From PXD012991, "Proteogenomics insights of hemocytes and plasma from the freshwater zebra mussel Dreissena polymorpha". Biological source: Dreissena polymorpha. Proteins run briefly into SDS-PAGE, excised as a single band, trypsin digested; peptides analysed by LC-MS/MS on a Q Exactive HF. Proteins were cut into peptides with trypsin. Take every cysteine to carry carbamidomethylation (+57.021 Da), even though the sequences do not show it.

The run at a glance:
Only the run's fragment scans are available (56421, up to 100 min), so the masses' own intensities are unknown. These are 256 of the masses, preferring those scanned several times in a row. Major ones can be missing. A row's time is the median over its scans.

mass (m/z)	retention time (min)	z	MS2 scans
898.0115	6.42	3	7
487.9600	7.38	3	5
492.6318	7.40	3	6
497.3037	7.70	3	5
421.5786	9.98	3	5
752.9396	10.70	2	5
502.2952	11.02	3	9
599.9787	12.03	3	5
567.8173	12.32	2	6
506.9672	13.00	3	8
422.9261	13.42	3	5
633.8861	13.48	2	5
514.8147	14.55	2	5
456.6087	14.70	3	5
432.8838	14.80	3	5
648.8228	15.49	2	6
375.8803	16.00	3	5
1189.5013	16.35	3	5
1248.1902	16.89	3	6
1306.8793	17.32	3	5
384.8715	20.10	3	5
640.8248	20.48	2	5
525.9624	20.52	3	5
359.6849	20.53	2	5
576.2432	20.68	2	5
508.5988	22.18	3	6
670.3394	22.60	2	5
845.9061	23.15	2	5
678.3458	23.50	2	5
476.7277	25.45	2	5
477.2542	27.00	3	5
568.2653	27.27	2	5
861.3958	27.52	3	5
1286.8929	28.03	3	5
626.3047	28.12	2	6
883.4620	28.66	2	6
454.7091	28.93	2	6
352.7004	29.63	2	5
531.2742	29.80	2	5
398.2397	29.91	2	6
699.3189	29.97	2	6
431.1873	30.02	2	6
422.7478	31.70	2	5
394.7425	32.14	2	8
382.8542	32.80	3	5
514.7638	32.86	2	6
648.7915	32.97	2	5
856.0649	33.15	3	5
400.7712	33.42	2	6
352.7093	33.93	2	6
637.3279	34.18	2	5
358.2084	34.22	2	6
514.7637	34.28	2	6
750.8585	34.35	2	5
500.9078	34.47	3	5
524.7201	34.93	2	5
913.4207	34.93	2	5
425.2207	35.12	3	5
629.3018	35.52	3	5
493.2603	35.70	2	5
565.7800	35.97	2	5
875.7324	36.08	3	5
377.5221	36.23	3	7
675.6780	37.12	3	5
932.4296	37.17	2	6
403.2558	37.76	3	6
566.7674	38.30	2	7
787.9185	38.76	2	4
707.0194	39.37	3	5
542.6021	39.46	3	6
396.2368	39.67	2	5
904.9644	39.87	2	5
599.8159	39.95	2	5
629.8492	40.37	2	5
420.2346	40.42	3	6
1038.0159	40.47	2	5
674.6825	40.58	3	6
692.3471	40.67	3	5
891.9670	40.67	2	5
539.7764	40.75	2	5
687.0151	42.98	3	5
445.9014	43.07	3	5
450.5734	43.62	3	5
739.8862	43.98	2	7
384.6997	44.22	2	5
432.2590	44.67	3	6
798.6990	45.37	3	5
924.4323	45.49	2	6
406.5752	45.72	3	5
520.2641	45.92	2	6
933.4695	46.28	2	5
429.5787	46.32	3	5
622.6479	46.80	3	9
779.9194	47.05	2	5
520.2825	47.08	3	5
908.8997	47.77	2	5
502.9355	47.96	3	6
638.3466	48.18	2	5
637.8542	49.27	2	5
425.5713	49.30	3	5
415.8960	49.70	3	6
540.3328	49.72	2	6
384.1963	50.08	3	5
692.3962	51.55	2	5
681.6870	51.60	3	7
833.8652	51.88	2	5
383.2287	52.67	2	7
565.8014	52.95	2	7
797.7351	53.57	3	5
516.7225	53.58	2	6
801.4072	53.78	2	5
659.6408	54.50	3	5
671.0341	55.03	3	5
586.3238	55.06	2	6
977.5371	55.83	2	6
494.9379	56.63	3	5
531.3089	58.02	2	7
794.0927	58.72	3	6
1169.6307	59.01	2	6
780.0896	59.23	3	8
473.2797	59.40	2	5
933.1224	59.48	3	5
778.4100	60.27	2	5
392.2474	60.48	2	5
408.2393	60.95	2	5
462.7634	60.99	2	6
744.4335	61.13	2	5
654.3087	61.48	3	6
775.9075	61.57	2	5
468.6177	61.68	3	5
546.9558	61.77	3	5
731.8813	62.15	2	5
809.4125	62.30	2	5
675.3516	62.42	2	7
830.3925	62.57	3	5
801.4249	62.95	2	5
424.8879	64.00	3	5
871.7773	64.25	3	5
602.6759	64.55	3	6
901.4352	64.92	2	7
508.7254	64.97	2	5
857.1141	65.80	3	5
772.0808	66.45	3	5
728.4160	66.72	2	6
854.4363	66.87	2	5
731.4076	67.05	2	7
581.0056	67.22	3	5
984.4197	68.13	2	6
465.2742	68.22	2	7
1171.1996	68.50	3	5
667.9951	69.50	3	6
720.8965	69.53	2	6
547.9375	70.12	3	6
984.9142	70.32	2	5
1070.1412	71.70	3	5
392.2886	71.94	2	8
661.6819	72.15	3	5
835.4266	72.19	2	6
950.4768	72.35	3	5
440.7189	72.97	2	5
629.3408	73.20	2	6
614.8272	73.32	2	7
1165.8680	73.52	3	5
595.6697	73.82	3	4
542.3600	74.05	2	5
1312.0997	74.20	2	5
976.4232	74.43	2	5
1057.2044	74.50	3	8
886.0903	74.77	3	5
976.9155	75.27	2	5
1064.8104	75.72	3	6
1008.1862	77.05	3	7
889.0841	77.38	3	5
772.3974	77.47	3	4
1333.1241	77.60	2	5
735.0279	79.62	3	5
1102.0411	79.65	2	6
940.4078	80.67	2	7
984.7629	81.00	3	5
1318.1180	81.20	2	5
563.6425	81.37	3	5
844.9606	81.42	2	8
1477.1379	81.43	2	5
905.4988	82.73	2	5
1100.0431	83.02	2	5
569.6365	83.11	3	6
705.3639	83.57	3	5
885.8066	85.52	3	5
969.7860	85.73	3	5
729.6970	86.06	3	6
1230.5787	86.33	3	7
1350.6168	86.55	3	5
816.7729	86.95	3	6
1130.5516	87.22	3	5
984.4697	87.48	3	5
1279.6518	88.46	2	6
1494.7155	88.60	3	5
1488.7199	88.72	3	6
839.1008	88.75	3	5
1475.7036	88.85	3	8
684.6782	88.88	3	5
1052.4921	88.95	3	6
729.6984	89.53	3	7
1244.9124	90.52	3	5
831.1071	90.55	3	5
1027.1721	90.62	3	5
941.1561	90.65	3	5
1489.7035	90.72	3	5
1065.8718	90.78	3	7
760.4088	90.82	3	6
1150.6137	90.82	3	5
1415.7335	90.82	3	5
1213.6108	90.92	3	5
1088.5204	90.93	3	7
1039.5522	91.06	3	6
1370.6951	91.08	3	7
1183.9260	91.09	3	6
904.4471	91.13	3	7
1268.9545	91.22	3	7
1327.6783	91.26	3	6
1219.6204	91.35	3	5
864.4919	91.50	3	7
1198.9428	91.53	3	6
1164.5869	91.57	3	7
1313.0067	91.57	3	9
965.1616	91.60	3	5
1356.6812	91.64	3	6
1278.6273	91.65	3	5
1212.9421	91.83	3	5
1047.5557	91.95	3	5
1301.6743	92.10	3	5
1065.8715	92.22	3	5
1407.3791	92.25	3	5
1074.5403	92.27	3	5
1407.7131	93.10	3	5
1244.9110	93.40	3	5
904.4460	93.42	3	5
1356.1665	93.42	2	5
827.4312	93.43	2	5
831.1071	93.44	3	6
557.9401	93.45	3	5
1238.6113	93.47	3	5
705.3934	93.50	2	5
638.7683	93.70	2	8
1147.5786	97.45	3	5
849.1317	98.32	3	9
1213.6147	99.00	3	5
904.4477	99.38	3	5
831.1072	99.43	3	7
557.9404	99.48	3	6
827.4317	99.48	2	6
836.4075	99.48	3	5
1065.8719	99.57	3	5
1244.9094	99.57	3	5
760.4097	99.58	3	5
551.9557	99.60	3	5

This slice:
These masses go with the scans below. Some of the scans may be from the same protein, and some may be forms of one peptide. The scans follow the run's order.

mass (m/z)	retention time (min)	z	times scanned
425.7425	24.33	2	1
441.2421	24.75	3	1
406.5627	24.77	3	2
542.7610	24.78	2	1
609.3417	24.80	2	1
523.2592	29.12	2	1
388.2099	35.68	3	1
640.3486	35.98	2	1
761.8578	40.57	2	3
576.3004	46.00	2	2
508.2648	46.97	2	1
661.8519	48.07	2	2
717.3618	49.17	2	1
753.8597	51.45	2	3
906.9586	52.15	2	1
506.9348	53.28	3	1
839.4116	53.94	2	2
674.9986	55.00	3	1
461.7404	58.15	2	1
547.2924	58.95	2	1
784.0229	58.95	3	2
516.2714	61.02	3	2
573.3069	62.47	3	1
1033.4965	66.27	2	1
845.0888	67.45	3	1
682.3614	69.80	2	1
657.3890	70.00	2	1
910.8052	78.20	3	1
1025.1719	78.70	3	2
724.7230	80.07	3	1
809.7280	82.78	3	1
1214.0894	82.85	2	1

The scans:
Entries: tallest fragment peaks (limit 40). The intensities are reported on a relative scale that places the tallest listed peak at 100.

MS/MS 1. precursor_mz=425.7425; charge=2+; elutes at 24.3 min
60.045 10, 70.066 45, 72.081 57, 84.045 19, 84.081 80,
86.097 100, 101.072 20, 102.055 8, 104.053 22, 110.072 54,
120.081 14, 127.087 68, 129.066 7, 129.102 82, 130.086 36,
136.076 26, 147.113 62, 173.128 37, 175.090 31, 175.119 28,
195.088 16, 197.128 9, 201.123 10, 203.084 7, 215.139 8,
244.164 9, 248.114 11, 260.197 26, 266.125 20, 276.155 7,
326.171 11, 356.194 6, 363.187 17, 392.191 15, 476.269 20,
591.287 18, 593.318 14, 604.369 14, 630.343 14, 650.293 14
Top hit: HGAPLDIK
Confidence in the match: confident, 98%
Alternative assignments: none close
Peak annotations:
mz,ion
86.097,imm. L/I
129.102,y1-H2O
84.081,imm. K-NH3
147.113,y1
110.072,imm. H
70.066,imm. P
130.086,y1-NH3
260.197,y2
266.125,b3
591.287,b6
195.088,b2
326.171,internal PLD
248.114,b3-H2O

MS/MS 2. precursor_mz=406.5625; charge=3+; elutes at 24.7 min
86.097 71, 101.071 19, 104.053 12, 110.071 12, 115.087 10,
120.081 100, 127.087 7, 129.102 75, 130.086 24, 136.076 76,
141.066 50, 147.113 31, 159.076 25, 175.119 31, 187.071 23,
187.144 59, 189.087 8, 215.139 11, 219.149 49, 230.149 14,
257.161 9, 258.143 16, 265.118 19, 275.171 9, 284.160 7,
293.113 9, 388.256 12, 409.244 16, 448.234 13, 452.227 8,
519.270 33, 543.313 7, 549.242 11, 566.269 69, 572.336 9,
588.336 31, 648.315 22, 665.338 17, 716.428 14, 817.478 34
Top hit: ADTITKAELQK
Confidence in the match: confident, 99%
Alternative assignments: none close
Peak annotations:
mz,ion
129.102,y1-H2O
86.097,imm. L/I
817.478,y7
147.113,y1
588.336,y5
159.076,a2
130.086,y1-NH3
187.071,b2
101.071,imm. Q
258.143,y2-NH3
409.244,y7++
716.428,y6
388.256,y3
257.161,y2-H2O
275.171,y2

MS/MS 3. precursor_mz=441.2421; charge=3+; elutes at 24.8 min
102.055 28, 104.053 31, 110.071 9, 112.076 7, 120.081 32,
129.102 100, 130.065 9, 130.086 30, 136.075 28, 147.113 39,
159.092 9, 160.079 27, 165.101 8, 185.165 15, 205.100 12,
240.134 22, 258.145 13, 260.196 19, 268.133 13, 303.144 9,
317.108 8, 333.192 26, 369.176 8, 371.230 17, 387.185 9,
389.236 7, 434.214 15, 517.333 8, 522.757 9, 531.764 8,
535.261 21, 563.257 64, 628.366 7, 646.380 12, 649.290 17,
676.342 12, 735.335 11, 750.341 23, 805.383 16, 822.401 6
Top hit: YRNEIEKELK
Confidence in the match: confident, 99%
Alternative assignments: none close
Peak annotations:
mz,ion
129.102,y1-H2O
563.257,b4
147.113,y1
130.086,y1-NH3
136.075,imm. Y
102.055,imm. E
535.261,a4
260.196,y2
371.230,y3-H2O
805.383,b6
434.214,b3
676.342,b5
646.380,y5
522.757,b8-H2O++
303.144,b2-NH3
387.185,internal EKE
517.333,y4
531.764,b8++
369.176,internal EKE-H2O
628.366,y5-H2O
389.236,y3

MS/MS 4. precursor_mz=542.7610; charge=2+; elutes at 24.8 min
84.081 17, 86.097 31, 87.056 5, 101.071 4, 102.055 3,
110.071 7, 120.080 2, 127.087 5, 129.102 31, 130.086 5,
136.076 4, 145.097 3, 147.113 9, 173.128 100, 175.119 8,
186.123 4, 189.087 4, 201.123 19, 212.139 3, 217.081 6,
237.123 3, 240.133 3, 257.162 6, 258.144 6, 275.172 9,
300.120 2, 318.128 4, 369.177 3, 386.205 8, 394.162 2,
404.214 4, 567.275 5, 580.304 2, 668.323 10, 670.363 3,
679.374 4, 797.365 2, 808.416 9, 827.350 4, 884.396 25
Top hit: SLSETYEQK
Confidence in the match: confident, 99%
Alternative assignments: none close
Peak annotations:
mz,ion
173.128,a2
129.102,y1-H2O
86.097,imm. L/I
884.396,y7
201.123,b2
84.081,imm. K-NH3
668.323,y5
147.113,y1
275.172,y2
386.205,y3-H2O
258.144,y2-NH3
217.081,internal SE
257.162,y2-H2O
130.086,y1-NH3
567.275,y4
136.076,imm. Y
189.087,internal SE-CO
101.071,imm. Q
404.214,y3
318.128,internal SET
102.055,imm. E
394.162,internal ETY
797.365,y6
300.120,internal SET-H2O

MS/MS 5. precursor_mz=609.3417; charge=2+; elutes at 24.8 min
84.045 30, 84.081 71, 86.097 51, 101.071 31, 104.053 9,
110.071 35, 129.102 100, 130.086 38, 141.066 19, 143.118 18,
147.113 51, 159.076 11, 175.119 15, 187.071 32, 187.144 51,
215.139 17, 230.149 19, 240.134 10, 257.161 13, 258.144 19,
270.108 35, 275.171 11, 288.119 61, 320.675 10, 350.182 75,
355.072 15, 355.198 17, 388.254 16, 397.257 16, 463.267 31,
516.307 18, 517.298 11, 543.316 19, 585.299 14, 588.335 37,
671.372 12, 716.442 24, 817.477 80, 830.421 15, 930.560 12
The same neutral mass as scan 2, in a different charge state and at about the same time. Recurring here: that scan's b2, y1, y2, y3, y5 and y7.
Top hit: ADTITKAELQK
Confidence in the match: confident, 99%
Alternative assignments: none close
Peak annotations:
mz,ion
129.102,y1-H2O
817.477,y7
84.081,imm. K-NH3
288.119,b3
147.113,y1
86.097,imm. L/I
187.144,internal TI-CO
130.086,y1-NH3
588.335,y5
270.108,b3-H2O
187.071,b2
101.071,imm. Q
84.045,imm. E-H2O
258.144,y2-NH3
230.149,internal TK
516.307,y9++
215.139,internal TI
388.254,y3
830.421,b8
257.161,y2-H2O
930.560,y8
275.171,y2
159.076,a2
517.298,y4

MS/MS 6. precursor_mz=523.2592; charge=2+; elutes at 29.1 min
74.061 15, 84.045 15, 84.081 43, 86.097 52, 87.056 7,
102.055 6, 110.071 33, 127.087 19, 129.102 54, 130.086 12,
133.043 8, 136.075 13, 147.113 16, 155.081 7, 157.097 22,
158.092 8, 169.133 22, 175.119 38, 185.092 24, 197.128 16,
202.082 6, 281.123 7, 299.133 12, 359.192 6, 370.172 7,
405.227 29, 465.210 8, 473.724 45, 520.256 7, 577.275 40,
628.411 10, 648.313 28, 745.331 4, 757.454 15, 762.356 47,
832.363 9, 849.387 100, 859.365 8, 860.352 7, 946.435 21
Top hit: VPSNAGDMVR
Confidence in the match: confident, 99%
Alternative assignments: none close
Peak annotations:
mz,ion
849.387,y8
762.356,y7
473.724,y9++
577.275,y5
175.119,y1
405.227,y3
648.313,y6
185.092,internal PS
157.097,internal PS-CO
169.133,a2
946.435,y9
197.128,b2
299.133,internal PSN
832.363,y8-NH3
158.092,y1-NH3
465.210,y9-NH3++
281.123,internal PSN-H2O
370.172,internal PSNA
520.256,y4
87.056,imm. N
202.082,internal SN
745.331,y7-NH3

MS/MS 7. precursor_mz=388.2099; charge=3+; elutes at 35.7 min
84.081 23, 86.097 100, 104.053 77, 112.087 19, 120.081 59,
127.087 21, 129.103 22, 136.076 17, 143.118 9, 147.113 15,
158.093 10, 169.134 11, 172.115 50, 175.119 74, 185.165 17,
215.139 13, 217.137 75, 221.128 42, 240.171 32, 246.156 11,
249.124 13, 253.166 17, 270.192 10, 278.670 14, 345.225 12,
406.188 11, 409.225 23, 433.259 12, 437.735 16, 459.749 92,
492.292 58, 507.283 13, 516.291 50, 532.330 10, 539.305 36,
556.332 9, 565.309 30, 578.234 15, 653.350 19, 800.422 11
Top hit: MLTFNPQRR
Confidence in the match: confident, 99%
Alternative assignments: none close
Peak annotations:
mz,ion
86.097,imm. L/I
459.749,y7++
104.053,imm. M
217.137,a2
175.119,y1
120.081,imm. F
516.291,y8++
221.128,internal TF-CO
539.305,y4-NH3
409.225,y6++
112.087,imm. R-NH3
653.350,y5-NH3
278.670,y4++
249.124,internal TF
215.139,internal LT
507.283,y8-H2O++
800.422,y6-NH3
158.093,y1-NH3
556.332,y4

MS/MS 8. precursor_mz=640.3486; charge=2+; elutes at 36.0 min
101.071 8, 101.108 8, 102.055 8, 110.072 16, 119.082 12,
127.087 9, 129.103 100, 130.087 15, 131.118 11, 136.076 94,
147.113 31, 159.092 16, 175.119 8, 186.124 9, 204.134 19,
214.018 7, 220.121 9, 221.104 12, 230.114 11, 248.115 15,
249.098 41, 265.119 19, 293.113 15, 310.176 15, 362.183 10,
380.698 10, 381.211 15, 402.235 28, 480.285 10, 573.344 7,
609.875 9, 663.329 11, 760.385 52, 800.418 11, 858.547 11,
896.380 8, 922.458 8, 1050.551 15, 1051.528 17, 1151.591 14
Top hit: KTAAEDALVAYK
Confidence in the match: confident, 99%
Alternative assignments: none close
Peak annotations:
mz,ion
129.103,y1-H2O
136.076,imm. Y
147.113,y1
1050.551,y10
381.211,y3
130.087,y1-NH3
310.176,y2
1151.591,y11
800.418,b8
480.285,y4
101.108,a1
102.055,imm. E
Probably mixed in: YEKEMTNYVPSSSPTGK, 3+, precursor 639.97. Ions: y2 204.134, b2 293.113, y4 402.235, y7 663.329, y8 760.385, b7 896.380

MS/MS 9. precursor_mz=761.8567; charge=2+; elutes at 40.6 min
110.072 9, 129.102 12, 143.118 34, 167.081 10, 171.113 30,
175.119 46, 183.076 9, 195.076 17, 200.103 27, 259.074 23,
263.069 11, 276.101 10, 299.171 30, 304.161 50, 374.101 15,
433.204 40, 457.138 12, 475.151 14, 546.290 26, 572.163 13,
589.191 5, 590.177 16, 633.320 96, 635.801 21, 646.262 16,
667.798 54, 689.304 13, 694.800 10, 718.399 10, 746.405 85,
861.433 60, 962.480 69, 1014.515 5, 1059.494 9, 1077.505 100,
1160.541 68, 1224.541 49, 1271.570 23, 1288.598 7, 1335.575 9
Top hit: VAQM(+15.99)DTDLSIEER
Confidence in the match: confident, 99%
Alternative assignments: none close
Peak annotations:
mz,ion
1077.505,y9
633.320,y5
746.405,y6
962.480,y8
1160.541,y10-CH4SO
861.433,y7
667.798,y11-H2O++
304.161,y2
1224.541,y10
175.119,y1
433.204,y3
143.118,a2
171.113,b2
299.171,b3
200.103,internal AQ
546.290,y4
263.069,internal M(+15.99)D
276.101,internal QM(+15.99)
1059.494,y9-H2O
1335.575,y11-NH3
1288.598,y11-CH4SO

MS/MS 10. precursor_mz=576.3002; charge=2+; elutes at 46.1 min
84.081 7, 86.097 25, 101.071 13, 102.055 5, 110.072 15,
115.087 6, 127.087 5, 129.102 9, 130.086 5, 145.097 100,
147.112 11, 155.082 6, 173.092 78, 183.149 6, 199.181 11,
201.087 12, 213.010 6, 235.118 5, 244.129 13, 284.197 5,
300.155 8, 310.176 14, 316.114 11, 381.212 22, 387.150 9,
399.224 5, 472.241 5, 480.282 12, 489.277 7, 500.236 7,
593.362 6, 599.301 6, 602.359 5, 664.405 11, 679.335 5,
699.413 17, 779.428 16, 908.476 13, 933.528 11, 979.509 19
Compared with scan 8, the neutral mass is about 128.10 Da lighter. The peaks in common include that scan's y1, y2, y3 and y4.
Top hit: TAAEDALVAYK
Confidence in the match: confident, 99%
Alternative assignments: none close
Peak annotations:
mz,ion
145.097,a2
173.092,b2
86.097,imm. L/I
381.212,y3
979.509,y9
779.428,y7
310.176,y2
908.476,y8
244.129,b3
480.282,y4
201.087,internal AE
147.112,y1
316.114,internal AED
664.405,y6
387.150,internal AAED
129.102,y1-H2O
300.155,internal DAL
84.081,imm. K-NH3
593.362,y5
155.082,b2-H2O
130.086,y1-NH3
102.055,imm. E
399.224,internal DALV
284.197,internal ALV
Probably mixed in: LLEDHALPHPINVTR, 3+, precursor 575.65. Ions: y4 489.277, y5 602.359, y6 699.413, y8 933.528

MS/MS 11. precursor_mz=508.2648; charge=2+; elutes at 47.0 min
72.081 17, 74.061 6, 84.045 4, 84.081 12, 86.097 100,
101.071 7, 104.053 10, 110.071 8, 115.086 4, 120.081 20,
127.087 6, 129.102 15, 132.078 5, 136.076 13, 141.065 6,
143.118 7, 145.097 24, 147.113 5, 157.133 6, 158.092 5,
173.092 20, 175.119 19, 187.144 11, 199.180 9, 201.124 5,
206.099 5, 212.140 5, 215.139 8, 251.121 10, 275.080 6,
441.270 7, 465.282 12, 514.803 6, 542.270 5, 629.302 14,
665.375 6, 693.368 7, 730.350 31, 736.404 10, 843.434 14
Top hit: TAITSFGYR
Confidence in the match: confident, 99%
Alternative assignments: none close
Peak annotations:
mz,ion
86.097,imm. L/I
730.350,y6
145.097,a2
173.092,b2
120.081,imm. F
175.119,y1
629.302,y5
843.434,y7
136.076,imm. Y
187.144,internal IT-CO
215.139,internal IT
74.061,a1
158.092,y1-NH3
542.270,y4

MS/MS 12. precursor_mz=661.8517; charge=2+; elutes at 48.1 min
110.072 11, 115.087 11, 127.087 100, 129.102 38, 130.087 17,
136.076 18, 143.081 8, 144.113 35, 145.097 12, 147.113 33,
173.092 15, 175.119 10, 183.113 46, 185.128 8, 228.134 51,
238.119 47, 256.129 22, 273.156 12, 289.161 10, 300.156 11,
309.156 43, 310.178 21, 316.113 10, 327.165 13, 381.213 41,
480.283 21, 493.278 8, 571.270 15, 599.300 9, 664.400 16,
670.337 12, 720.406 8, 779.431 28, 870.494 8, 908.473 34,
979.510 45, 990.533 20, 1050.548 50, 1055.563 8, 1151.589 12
Compared with scan 8, this peptide measures about 43.01 Da heavier. Recurring here: scan 8's y1, y2, y3, y4, y10 and y11.
Top hit: K(+43.01)TAAEDALVAYK
Confidence in the match: fairly confident, 85%
Alternative assignments: none close
Peak annotations:
mz,ion
1050.548,y10
979.510,y9
381.213,y3
129.102,y1-H2O
144.113,a1
908.473,y8
147.113,y1
779.431,y7
256.129,b2-NH3
310.178,y2
480.283,y4
136.076,imm. Y
130.087,y1-NH3
664.400,y6
173.092,internal TA
327.165,b3-NH3
273.156,b2
1151.589,y11
145.097,internal TA-CO
115.087,internal AA-CO
300.156,internal DAL
316.113,internal AED
143.081,internal AA
185.128,internal AL

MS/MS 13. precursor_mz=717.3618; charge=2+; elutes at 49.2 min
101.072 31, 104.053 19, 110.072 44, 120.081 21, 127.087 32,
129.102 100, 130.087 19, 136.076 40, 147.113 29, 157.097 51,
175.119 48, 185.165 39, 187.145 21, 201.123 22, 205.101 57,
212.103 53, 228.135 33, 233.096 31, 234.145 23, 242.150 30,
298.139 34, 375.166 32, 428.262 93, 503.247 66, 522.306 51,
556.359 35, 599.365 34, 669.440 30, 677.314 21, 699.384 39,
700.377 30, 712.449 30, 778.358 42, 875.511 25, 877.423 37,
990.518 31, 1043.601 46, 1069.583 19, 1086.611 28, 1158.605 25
Top hit: DSLQLVTSSPGDSK
Confidence in the match: confident, 99%
Alternative assignments: none close
Peak annotations:
mz,ion
129.102,y1-H2O
503.247,y5
778.358,y8
877.423,y9
298.139,b3-H2O
990.518,y10
101.072,imm. Q
147.113,y1
234.145,y2
677.314,y7
130.087,y1-NH3

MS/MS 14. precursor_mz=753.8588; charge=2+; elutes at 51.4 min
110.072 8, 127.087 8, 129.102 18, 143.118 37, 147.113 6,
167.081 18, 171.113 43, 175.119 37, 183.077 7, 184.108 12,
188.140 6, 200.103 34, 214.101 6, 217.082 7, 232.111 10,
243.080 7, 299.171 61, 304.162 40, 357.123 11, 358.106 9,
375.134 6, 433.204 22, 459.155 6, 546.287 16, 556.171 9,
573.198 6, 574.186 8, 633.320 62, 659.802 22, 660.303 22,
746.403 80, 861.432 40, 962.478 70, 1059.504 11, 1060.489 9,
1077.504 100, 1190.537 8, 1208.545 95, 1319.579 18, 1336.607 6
Against scan 9, the neutral mass is about 16.00 Da lighter. The peaks in common include scan 9's y2, y3, y4, y5, y6, y7, y8 and y9. Shifted by that mass: scan 9's y10 to 1208.545.
Top hit: VAQMDTDLSIEER
Confidence in the match: confident, 99%
Alternative assignments: none close
Peak annotations:
mz,ion
1077.504,y9
1208.545,y10
746.403,y6
962.478,y8
633.320,y5
299.171,b3
171.113,b2
861.432,y7
304.162,y2
143.118,a2
175.119,y1
200.103,internal AQ
660.303,y11-H2O++ iso1
433.204,y3
659.802,y11-H2O++
1319.579,y11-NH3
546.287,y4
1059.504,y9-H2O
1190.537,y10-H2O
217.082,internal DT
375.134,internal QMD
1336.607,y11

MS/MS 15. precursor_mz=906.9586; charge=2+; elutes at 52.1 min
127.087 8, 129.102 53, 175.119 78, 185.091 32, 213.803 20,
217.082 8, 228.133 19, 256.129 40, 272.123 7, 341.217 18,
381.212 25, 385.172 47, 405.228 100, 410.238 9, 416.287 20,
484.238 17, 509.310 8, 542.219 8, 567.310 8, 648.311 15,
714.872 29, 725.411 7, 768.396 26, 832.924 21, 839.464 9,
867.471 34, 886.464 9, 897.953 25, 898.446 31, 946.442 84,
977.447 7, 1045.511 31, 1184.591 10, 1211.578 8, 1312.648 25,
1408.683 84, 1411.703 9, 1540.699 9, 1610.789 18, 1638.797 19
Relative to scan 6, the neutral mass is about 767.40 Da heavier. Recurring here: that scan's y1, y3, y6 and y9.
Top hit: (+42.01)-AAAEVQRVPSNAGDMVR
Confidence in the match: confident, 99%
Alternative assignments: none close
Peak annotations:
mz,ion
405.228,y3
946.442,y9
1408.683,b14
175.119,y1
385.172,b4
256.129,b3
867.471,b8
185.091,b2
898.446,prec-NH3++
1045.511,y10
714.872,y13++
768.396,b7
1312.648,y12-NH3
897.953,prec-H2O++
1638.797,b16
228.133,a3
1610.789,y15-H2O
484.238,b5
648.311,y6
1184.591,y11-NH3
1411.703,y13-NH3
542.219,internal PSNAGD
272.123,internal AAE

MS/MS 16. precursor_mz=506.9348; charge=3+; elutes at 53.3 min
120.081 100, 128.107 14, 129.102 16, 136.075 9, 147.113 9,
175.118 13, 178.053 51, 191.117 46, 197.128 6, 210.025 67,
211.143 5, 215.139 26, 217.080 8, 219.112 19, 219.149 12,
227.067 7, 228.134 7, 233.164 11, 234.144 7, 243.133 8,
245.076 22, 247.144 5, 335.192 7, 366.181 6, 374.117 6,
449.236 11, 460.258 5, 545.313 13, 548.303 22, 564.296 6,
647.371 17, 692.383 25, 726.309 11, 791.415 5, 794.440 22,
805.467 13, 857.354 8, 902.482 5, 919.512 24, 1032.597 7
Top hit: LEDEINLFNQRK
Confidence in the match: confident, 99%
Alternative assignments: none close
Peak annotations:
mz,ion
120.081,imm. F
215.139,a2
692.383,y5
919.512,y7
129.102,y1-H2O
805.467,y6
545.313,y4
147.113,y1
243.133,b2
1032.597,y8
374.117,internal EDE
902.482,y7-NH3
460.258,y7++

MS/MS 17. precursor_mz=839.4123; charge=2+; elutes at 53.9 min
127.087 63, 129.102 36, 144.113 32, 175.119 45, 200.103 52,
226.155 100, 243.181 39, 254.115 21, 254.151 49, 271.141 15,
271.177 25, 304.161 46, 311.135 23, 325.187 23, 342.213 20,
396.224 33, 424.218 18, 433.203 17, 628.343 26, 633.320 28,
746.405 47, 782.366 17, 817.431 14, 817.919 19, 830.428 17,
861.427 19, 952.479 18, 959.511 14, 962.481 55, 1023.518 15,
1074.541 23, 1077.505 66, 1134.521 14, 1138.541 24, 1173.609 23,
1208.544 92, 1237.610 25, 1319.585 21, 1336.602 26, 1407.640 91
Against scan 14, the neutral mass is about 171.11 Da heavier. Recurring here: that scan's y3, y5, y6, y7, y8, y9, y10 and y11. Moved by the same mass: scan 14's b2 to 342.213 (b3 here).
Top hit: K(+43.01)VAQMDTDLSIEER
Confidence in the match: tentative, 55%
Alternative assignments: (+43.01)-KVAQMDTDLSIEER (doubtful, 25%)
Peak annotations (best match):
mz,ion
1208.544,y10
1407.640,y12
1077.505,y9
962.481,y8
200.103,internal AQ
254.151,b2-NH3
746.405,y6
304.161,y2
175.119,y1
243.181,a2
144.113,a1
633.320,y5
1336.602,y11
271.177,b2
325.187,b3-NH3
1319.585,y11-NH3
342.213,b3
861.427,y7
433.203,y3

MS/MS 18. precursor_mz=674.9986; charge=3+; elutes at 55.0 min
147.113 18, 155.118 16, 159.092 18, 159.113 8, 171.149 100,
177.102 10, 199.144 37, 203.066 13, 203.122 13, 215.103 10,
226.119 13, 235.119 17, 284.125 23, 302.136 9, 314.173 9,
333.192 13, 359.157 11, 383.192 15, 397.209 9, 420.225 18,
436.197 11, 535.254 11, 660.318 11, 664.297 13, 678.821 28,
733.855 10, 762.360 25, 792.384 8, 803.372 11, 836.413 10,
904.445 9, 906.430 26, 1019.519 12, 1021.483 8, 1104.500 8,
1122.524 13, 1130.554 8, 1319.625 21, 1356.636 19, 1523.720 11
Top hit: VVDSVGFGDQINKEDSWK
Confidence in the match: confident, 99%
Alternative assignments: none close
Peak annotations:
mz,ion
171.149,a2
199.144,b2
906.430,y7
762.360,y13++
284.125,internal VDS-H2O
1319.625,y11
147.113,y1
159.092,imm. W
420.225,y3
383.192,b4-H2O
333.192,y2
203.066,internal DS
664.297,y5
1019.519,y8
1523.720,y13
660.318,y11++
535.254,y4
359.157,internal DSVG
803.372,y14-NH3++
733.855,y12++
215.103,internal VD
314.173,b3
302.136,internal VDS
792.384,y6
1130.554,y9-NH3

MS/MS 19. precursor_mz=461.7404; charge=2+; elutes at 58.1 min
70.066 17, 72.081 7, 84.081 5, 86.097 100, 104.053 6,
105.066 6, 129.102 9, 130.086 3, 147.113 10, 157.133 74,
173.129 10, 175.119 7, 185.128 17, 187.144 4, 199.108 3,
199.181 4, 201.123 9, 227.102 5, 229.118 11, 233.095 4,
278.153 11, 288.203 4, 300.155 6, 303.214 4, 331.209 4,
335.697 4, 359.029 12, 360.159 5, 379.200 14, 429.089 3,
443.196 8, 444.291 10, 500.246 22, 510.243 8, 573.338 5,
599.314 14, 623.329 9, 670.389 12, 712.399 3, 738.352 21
Top hit: ALDLMTMK
Confidence in the match: confident, 99%
Alternative assignments: none close
Peak annotations:
mz,ion
86.097,imm. L/I
157.133,a2
738.352,y6
185.128,b2
379.200,y3
278.153,y2
229.118,internal LD
147.113,y1
623.329,y5
129.102,y1-H2O
201.123,internal LD-CO
510.243,y4
300.155,b3
104.053,imm. M
84.081,imm. K-NH3
360.159,internal DLM
233.095,internal MT
130.086,y1-NH3

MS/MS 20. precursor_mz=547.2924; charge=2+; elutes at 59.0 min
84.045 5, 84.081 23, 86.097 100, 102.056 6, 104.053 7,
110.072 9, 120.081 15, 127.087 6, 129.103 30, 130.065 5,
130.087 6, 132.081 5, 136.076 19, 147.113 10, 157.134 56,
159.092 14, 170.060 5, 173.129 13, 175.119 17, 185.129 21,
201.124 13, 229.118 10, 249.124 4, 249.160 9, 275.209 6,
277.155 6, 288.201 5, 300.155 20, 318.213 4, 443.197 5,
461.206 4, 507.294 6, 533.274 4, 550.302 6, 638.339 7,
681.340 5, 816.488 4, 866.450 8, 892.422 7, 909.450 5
Compared with scan 19, the neutral mass is about 171.10 Da heavier. Shared peaks include scan 19's b2, b3 and y1. Shifted by that mass: scan 19's y3 to 550.302 (y4 here), y4 to 681.340 (y5 here), y6 to 909.450 (y7 here).
Top hit: ALDLMTMK(+43.01)K
Confidence in the match: fairly confident, 90%
Alternative assignments: none close
Peak annotations:
mz,ion
86.097,imm. L/I
157.134,a2
129.103,y1-H2O
84.081,imm. K-NH3
185.129,b2
300.155,b3
201.124,internal LD-CO
147.113,y1
229.118,internal LD
104.053,imm. M
892.422,y7-NH3
130.087,y1-NH3
550.302,y4
909.450,y7
681.340,y5
533.274,y4-NH3
318.213,y2
461.206,internal DLMT

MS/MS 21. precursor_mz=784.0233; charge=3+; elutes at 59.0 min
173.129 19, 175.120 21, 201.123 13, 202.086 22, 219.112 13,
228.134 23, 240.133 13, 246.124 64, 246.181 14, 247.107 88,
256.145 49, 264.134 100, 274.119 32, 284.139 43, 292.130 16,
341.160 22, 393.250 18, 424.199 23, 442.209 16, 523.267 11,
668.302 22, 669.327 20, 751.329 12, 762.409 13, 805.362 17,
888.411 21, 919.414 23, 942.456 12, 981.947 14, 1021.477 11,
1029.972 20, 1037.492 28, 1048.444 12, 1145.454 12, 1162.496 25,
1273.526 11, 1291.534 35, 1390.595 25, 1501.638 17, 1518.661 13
Top hit: QYPWGTVQVENENHCDFVK
Confidence in the match: confident, 99%
Alternative assignments: none close
Peak annotations:
mz,ion
264.134,a2
256.145,internal PW-CO
284.139,internal PW
1291.534,y10
274.119,b2-H2O
1390.595,y11
1162.496,y9
228.134,internal VQ
919.414,y7
341.160,internal PWG
668.302,y5
888.411,y15++
1029.972,y17++
173.129,internal TV-CO
393.250,y3
805.362,y6
1501.638,y12-NH3
442.209,internal PWGT
292.130,b2
246.181,y2
1518.661,y12
201.123,internal TV
1048.444,y8
751.329,y12-NH3++
942.456,b8-H2O
1145.454,y9-NH3
1273.526,y10-H2O
1021.477,y17-NH3++

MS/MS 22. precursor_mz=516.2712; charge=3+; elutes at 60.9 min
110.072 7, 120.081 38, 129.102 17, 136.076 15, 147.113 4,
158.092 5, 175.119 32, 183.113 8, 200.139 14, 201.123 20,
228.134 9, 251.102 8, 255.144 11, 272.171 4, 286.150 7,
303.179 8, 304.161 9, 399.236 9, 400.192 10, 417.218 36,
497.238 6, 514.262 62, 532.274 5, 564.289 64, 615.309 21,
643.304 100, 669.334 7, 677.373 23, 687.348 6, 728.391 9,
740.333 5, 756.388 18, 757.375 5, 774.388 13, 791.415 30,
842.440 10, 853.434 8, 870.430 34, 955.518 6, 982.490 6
Top hit: RLEDEINLFNQR
Confidence in the match: confident, 99%
Alternative assignments: none close
Peak annotations:
mz,ion
643.304,b5
564.289,y4
514.262,b4
120.081,imm. F
417.218,y3
870.430,b7
175.119,y1
791.415,y6
677.373,y5
615.309,a5
756.388,b6
200.139,internal IN-CO
774.388,y6-NH3
400.192,y3-NH3
842.440,a7
728.391,a6
228.134,internal IN
399.236,b3
303.179,y2
286.150,y2-NH3
497.238,b4-NH3
158.092,y1-NH3

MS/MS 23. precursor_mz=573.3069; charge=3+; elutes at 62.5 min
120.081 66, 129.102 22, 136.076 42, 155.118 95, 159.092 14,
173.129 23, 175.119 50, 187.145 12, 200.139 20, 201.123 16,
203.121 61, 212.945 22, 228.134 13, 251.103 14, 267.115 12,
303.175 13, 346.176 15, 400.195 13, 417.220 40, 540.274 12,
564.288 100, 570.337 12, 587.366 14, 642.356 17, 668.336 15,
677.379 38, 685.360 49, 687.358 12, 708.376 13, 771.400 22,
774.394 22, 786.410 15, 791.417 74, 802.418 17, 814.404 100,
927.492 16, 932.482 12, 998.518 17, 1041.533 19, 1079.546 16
Compared with scan 22, this peptide measures about 171.11 Da heavier. Recurring here: scan 22's y1, y2, y3, y4, y5 and y6. Moved by the same mass: that scan's b3 to 570.337 (b4 here), b4 to 685.360 (b5 here), b5 to 814.404 (b6 here), b6 to 927.492 (b7 here), b7 to 1041.533 (b8 here).
Top hit: K(+43.01)RLEDEINLFNQR
Confidence in the match: fairly confident, 90%
Alternative assignments: none close
Peak annotations:
mz,ion
564.288,y4
814.404,b6
791.417,y6
120.081,imm. F
175.119,y1
685.360,b5
417.220,y3
677.379,y5
774.394,y6-NH3
200.139,internal IN-CO
1041.533,b8
927.492,b7
668.336,b5-NH3
786.410,a6
708.376,b11++
400.195,y3-NH3
228.134,internal IN
303.175,y2
570.337,b4

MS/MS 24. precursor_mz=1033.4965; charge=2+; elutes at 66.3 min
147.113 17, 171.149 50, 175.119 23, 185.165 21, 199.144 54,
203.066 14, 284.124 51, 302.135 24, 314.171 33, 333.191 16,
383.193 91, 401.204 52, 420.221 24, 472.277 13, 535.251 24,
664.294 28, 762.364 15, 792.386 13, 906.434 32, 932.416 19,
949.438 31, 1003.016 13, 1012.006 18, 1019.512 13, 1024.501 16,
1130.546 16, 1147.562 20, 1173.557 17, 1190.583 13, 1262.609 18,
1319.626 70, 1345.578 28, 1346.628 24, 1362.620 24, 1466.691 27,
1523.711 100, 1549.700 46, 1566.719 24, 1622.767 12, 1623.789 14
Top hit: no peptide assigned

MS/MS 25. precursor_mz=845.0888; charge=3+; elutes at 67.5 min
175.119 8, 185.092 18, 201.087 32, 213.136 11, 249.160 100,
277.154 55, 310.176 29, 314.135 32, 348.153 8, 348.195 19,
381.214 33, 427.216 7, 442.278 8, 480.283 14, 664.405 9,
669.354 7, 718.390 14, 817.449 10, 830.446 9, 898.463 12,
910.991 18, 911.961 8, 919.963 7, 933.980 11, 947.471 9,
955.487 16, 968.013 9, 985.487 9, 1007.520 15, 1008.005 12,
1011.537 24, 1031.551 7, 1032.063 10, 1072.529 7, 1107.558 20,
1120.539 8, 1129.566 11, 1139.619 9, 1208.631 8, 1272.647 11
Top hit: none found

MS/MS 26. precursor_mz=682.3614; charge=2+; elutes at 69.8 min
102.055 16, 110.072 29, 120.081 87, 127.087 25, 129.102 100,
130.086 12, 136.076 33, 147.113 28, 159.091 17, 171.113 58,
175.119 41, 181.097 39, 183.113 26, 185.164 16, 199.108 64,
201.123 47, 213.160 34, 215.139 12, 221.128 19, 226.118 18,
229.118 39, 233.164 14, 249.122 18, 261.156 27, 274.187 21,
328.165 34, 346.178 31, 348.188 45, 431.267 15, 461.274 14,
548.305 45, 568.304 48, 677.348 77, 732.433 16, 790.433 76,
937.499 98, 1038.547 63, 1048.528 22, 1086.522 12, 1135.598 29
Top hit: IDPTFIESISNK
Confidence in the match: confident, 99%
Alternative assignments: none close
Peak annotations:
mz,ion
129.102,y1-H2O
937.499,y8
120.081,imm. F
677.348,y6
790.433,y7
199.108,internal PT
1038.547,y9
171.113,internal PT-CO
568.304,y10++
201.123,a2
548.305,y5
348.188,y3
181.097,internal PT-H2O
229.118,b2
328.165,internal PTF-H2O
346.178,internal PTF
1135.598,y10
147.113,y1
261.156,y2
221.128,internal TF-CO
249.122,internal TF
102.055,imm. E
461.274,y4
130.086,y1-NH3

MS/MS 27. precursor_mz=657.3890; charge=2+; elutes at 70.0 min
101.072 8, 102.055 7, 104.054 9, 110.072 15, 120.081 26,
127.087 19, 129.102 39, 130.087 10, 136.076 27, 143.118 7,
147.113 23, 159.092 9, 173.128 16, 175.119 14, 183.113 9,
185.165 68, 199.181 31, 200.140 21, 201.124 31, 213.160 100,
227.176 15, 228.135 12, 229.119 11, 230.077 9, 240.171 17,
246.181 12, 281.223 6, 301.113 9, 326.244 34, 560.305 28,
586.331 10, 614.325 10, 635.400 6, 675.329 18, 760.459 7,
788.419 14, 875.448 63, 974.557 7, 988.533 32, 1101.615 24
Top hit: VLLISLDGQEVK
Confidence in the match: confident, 99%
Alternative assignments: none close
Peak annotations:
mz,ion
213.160,b2
185.165,a2
875.448,y8
129.102,y1-H2O
326.244,b3
988.533,y9
199.181,internal LL-CO
201.124,internal IS
560.305,y5
1101.615,y10
147.113,y1
675.329,y6
173.128,internal IS-CO
227.176,internal LL
788.419,y7
246.181,y2
229.119,internal LD
130.087,y1-NH3
301.113,internal DGQ
183.113,internal IS-H2O
101.072,imm. Q
102.055,imm. E

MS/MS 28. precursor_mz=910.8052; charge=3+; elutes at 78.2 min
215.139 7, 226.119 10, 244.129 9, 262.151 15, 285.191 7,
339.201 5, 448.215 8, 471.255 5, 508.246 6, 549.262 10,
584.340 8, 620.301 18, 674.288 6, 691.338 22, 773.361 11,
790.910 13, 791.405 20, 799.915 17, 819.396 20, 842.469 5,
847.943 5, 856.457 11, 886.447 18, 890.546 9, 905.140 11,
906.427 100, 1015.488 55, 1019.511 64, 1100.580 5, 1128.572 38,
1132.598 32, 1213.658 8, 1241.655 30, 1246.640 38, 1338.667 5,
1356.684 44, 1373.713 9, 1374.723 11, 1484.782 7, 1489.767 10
Top hit: EICRDVLEILDKNLISQAATGESR
Confidence in the match: confident, 99%
Alternative assignments: none close
Peak annotations:
mz,ion
906.427,y9
1019.511,y10
1015.488,b8
1356.684,b11
1246.640,y12
1128.572,b9
1132.598,y11
1241.655,b10
691.338,y7
791.405,b13-NH3++
819.396,y8
620.301,y6
886.447,b7
799.915,b13++
262.151,y2
790.910,b13-H2O++
905.140,prec-NH3+++
856.457,b14++
1374.723,y13
773.361,b6
549.262,y5
1489.767,y14
244.129,internal DK
1213.658,a10
448.215,y4
1484.782,b12
215.139,a2
674.288,b5
508.246,b8++
847.943,b14-NH3++
1338.667,b11-H2O
471.255,internal LDKN
1100.580,a9

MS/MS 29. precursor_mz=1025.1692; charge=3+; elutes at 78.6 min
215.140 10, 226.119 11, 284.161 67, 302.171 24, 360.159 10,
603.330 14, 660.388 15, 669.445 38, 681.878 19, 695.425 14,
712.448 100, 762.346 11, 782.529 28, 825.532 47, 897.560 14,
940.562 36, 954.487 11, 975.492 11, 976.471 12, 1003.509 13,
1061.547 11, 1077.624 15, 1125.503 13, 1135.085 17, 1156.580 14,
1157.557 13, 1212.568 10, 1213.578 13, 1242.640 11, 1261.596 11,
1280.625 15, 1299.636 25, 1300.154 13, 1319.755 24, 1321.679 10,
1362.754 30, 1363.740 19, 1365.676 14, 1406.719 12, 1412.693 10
Top hit: STLMDTLFNTHFDSTPSTHDLPGVK(+43.01)LR
Confidence in the match: tentative, 40%
Alternative assignments: none close
Peak annotations:
mz,ion
712.448,y6
284.161,b3-H2O
825.532,y7
940.562,y8
1362.754,y12
302.171,b3
681.878,y12++
1077.624,y9
1156.580,y20++
695.425,y6-NH3
762.346,b13++
975.492,y17++
1261.596,b11
215.140,internal TL
360.159,internal LMD

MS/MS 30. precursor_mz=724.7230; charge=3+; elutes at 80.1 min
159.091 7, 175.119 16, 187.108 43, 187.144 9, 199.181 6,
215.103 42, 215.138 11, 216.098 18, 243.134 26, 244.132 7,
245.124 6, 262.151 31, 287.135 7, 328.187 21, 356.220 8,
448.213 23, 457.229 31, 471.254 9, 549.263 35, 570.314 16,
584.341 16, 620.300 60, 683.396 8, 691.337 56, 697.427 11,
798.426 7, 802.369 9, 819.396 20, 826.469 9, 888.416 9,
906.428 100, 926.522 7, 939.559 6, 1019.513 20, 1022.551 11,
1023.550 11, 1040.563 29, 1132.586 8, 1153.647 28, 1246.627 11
Against scan 28, this peptide measures about 558.25 Da lighter. Recurring here: that scan's y4, y5, y6, y7, y8, y9, y10 and y11. Moved by the same mass: that scan's b9 to 570.314 (b5 here), b10 to 683.396 (b6 here), b11 to 798.426 (b7 here), b12 to 926.522 (b8 here).
Top hit: DVLEILDKNLISQAATGESR
Confidence in the match: confident, 99%
Alternative assignments: none close
Peak annotations:
mz,ion
906.428,y9
620.300,y6
691.337,y7
187.108,a2
215.103,b2
549.263,y5
457.229,b4
262.151,y2
1040.563,b9
1153.647,b10
243.134,internal LE
448.213,y4
328.187,b3
819.396,y8
1019.513,y10
216.098,y4-NH3++
175.119,y1
570.314,b5
1023.550,b9-H2O iso1
1022.551,b9-H2O
215.138,internal LE-CO
888.416,y9-H2O
471.254,internal LDKN
802.369,y8-NH3
356.220,internal LEI
683.396,b6
1132.586,y11
287.135,internal SQA
244.132,internal DK
798.426,b7
926.522,b8
245.124,y2-NH3

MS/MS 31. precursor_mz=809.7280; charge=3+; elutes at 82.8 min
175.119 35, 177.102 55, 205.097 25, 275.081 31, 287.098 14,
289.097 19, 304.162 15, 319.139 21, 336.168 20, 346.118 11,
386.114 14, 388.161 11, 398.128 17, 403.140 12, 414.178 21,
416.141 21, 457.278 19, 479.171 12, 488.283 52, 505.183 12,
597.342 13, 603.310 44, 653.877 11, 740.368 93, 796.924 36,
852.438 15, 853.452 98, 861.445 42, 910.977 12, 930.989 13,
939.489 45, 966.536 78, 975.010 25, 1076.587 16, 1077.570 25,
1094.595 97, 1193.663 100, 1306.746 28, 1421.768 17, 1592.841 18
Top hit: GFNCAGVEGNDIVQLLHDAIER
Confidence in the match: confident, 99%
Alternative assignments: none close
Peak annotations:
mz,ion
1193.663,y10
853.452,y7
1094.595,y9
740.368,y6
966.536,y8
177.102,a2
488.283,y4
939.489,y17++
603.310,y5
861.445,y15++
796.924,y14++
175.119,y1
275.081,internal NC
1306.746,y11
1077.570,y9-NH3
205.097,b2
975.010,y18++
319.139,b3
416.141,internal EGND
289.097,internal CAG
1592.841,y14
1421.768,y12
1076.587,y9-H2O
304.162,y2
852.438,y15-H2O++
287.098,internal GND
479.171,b4
910.977,y16++
403.140,internal NCAG
653.877,y11++
346.118,internal NCA

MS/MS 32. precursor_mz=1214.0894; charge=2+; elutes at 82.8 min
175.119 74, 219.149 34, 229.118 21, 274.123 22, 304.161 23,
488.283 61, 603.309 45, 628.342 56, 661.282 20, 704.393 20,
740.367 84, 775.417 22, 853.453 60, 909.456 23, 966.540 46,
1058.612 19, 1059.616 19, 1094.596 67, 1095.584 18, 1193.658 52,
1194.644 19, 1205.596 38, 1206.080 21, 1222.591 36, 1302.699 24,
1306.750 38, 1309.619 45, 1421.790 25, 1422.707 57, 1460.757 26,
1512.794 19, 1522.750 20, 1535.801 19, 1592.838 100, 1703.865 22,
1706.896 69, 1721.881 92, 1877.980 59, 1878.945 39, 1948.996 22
Same neutral mass as scan 31, in a different charge state and at about the same time. Shared peaks include scan 31's y5, y6, y7, y8, y9, y10, y11 and y14.
Top hit: GFNCAGVEGNDIVQLLHDAIER
Confidence in the match: confident, 99%
Alternative assignments: none close
Peak annotations:
mz,ion
1592.838,y14
1721.881,y15
740.367,y6
175.119,y1
1094.596,y9
488.283,y4
853.453,y7
1877.980,y17
1193.658,y10
966.540,y8
603.309,y5
1306.750,y11
304.161,y2
1703.865,y15-H2O
1948.996,y18
229.118,internal VE
1535.801,y13

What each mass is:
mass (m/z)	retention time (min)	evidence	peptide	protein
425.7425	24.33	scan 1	HGAPLDIK	Novel STAND NTPase 3 domain-containing protein (A0A9D4K0Y2)
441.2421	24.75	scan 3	YRNEIEKELK	14-3-3 protein epsilon (A0A9D4NB14)
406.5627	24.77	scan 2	ADTITKAELQK	Septin (A0A9D4IMX2)
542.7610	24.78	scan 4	SLSETYEQK	Septin (A0A9D4IMX2)
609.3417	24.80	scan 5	ADTITKAELQK	Septin (A0A9D4IMX2)
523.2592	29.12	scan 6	VPSNAGDMVR	Septin (A0A9D4IMX2)
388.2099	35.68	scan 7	MLTFNPQRR	Mitogen-activated protein kinase (A0A9D4MWR7)
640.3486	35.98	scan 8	KTAAEDALVAYK	14-3-3 protein epsilon (A0A9D4NB14)
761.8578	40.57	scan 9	VAQM(+15.99)DTDLSIEER	14-3-3 protein epsilon (A0A9D4NB14)
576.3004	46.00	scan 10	TAAEDALVAYK	14-3-3 protein epsilon (A0A9D4NB14)
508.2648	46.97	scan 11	TAITSFGYR	Programmed cell death protein 6 (A0A9D4E4F4)
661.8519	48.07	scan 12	K(+43.01)TAAEDALVAYK	14-3-3 protein epsilon (A0A9D4NB14)
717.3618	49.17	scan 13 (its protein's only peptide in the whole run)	DSLQLVTSSPGDSK	protein kinase C (A0A9D4EHH7) (rests on one peptide)
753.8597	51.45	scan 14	VAQMDTDLSIEER	14-3-3 protein epsilon (A0A9D4NB14)
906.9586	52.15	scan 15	(+42.01)-AAAEVQRVPSNAGDMVR	Septin (A0A9D4IMX2)
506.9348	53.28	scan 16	LEDEINLFNQRK	Septin (A0A9D4IMX2)
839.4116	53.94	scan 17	K(+43.01)VAQMDTDLSIEER (uncertain)	14-3-3 protein epsilon (A0A9D4NB14), if the peptide is right
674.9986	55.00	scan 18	VVDSVGFGDQINKEDSWK	Septin (A0A9D4IMX2)
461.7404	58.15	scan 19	ALDLMTMK	Septin (A0A9D4IMX2)
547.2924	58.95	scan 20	ALDLMTMK(+43.01)K	Septin (A0A9D4IMX2)
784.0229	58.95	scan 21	QYPWGTVQVENENHCDFVK	Septin (A0A9D4IMX2)
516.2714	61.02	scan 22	RLEDEINLFNQR	Septin (A0A9D4IMX2)
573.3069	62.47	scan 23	K(+43.01)RLEDEINLFNQR	Septin (A0A9D4IMX2)
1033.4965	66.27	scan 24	unknown	-
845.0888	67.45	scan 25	unknown	-
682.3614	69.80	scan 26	IDPTFIESISNK	Novel STAND NTPase 3 domain-containing protein (A0A9D4K0Y2)
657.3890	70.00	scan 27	VLLISLDGQEVK	Phosphotransferase (A0A9D3YXX0)
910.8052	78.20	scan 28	EICRDVLEILDKNLISQAATGESR	14-3-3 protein epsilon (A0A9D4NB14)
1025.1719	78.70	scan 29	STLMDTLFNTHFDSTPSTHDLPGVK(+43.01)LR (only a guess)	Septin (A0A9D4IMX2), if the peptide is right
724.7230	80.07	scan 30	DVLEILDKNLISQAATGESR	14-3-3 protein epsilon (A0A9D4NB14)
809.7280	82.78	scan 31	GFNCAGVEGNDIVQLLHDAIER	Phosphotransferase (A0A9D3YXX0)
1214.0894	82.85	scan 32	GFNCAGVEGNDIVQLLHDAIER	Phosphotransferase (A0A9D3YXX0)

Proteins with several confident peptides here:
- Scans 1 and 26: 2 peptides of Novel STAND NTPase 3 domain-containing protein (DPMN_129878, A0A9D4K0Y2). These scans cover residues 612-619 and 862-873 of its 972 residues.
- Scans 2, 4, 5, 6, 15, 16, 18, 19, 20, 21, 22 and 23: 11 peptides of Septin (DPMN_159526, A0A9D4IMX2). These scans cover residues 2-18, 121-138, 186-194, 208-218, 277-295, 337-345 and 405-418 of its 433 residues. Scan 29 may belong here too.
- Scans 3, 8, 9, 10, 12, 14, 28 and 30: 6 peptides of 14-3-3 protein epsilon (DPMN_015430, A0A9D4NB14). These scans cover residues 30-42, 85-118 and 142-153 of its 233 residues. Scan 17 may belong here too.
- Scans 27, 31 and 32: 2 peptides of Phosphotransferase (DPMN_066707, A0A9D3YXX0). These scans cover residues 126-137 and 205-226 of its 378 residues.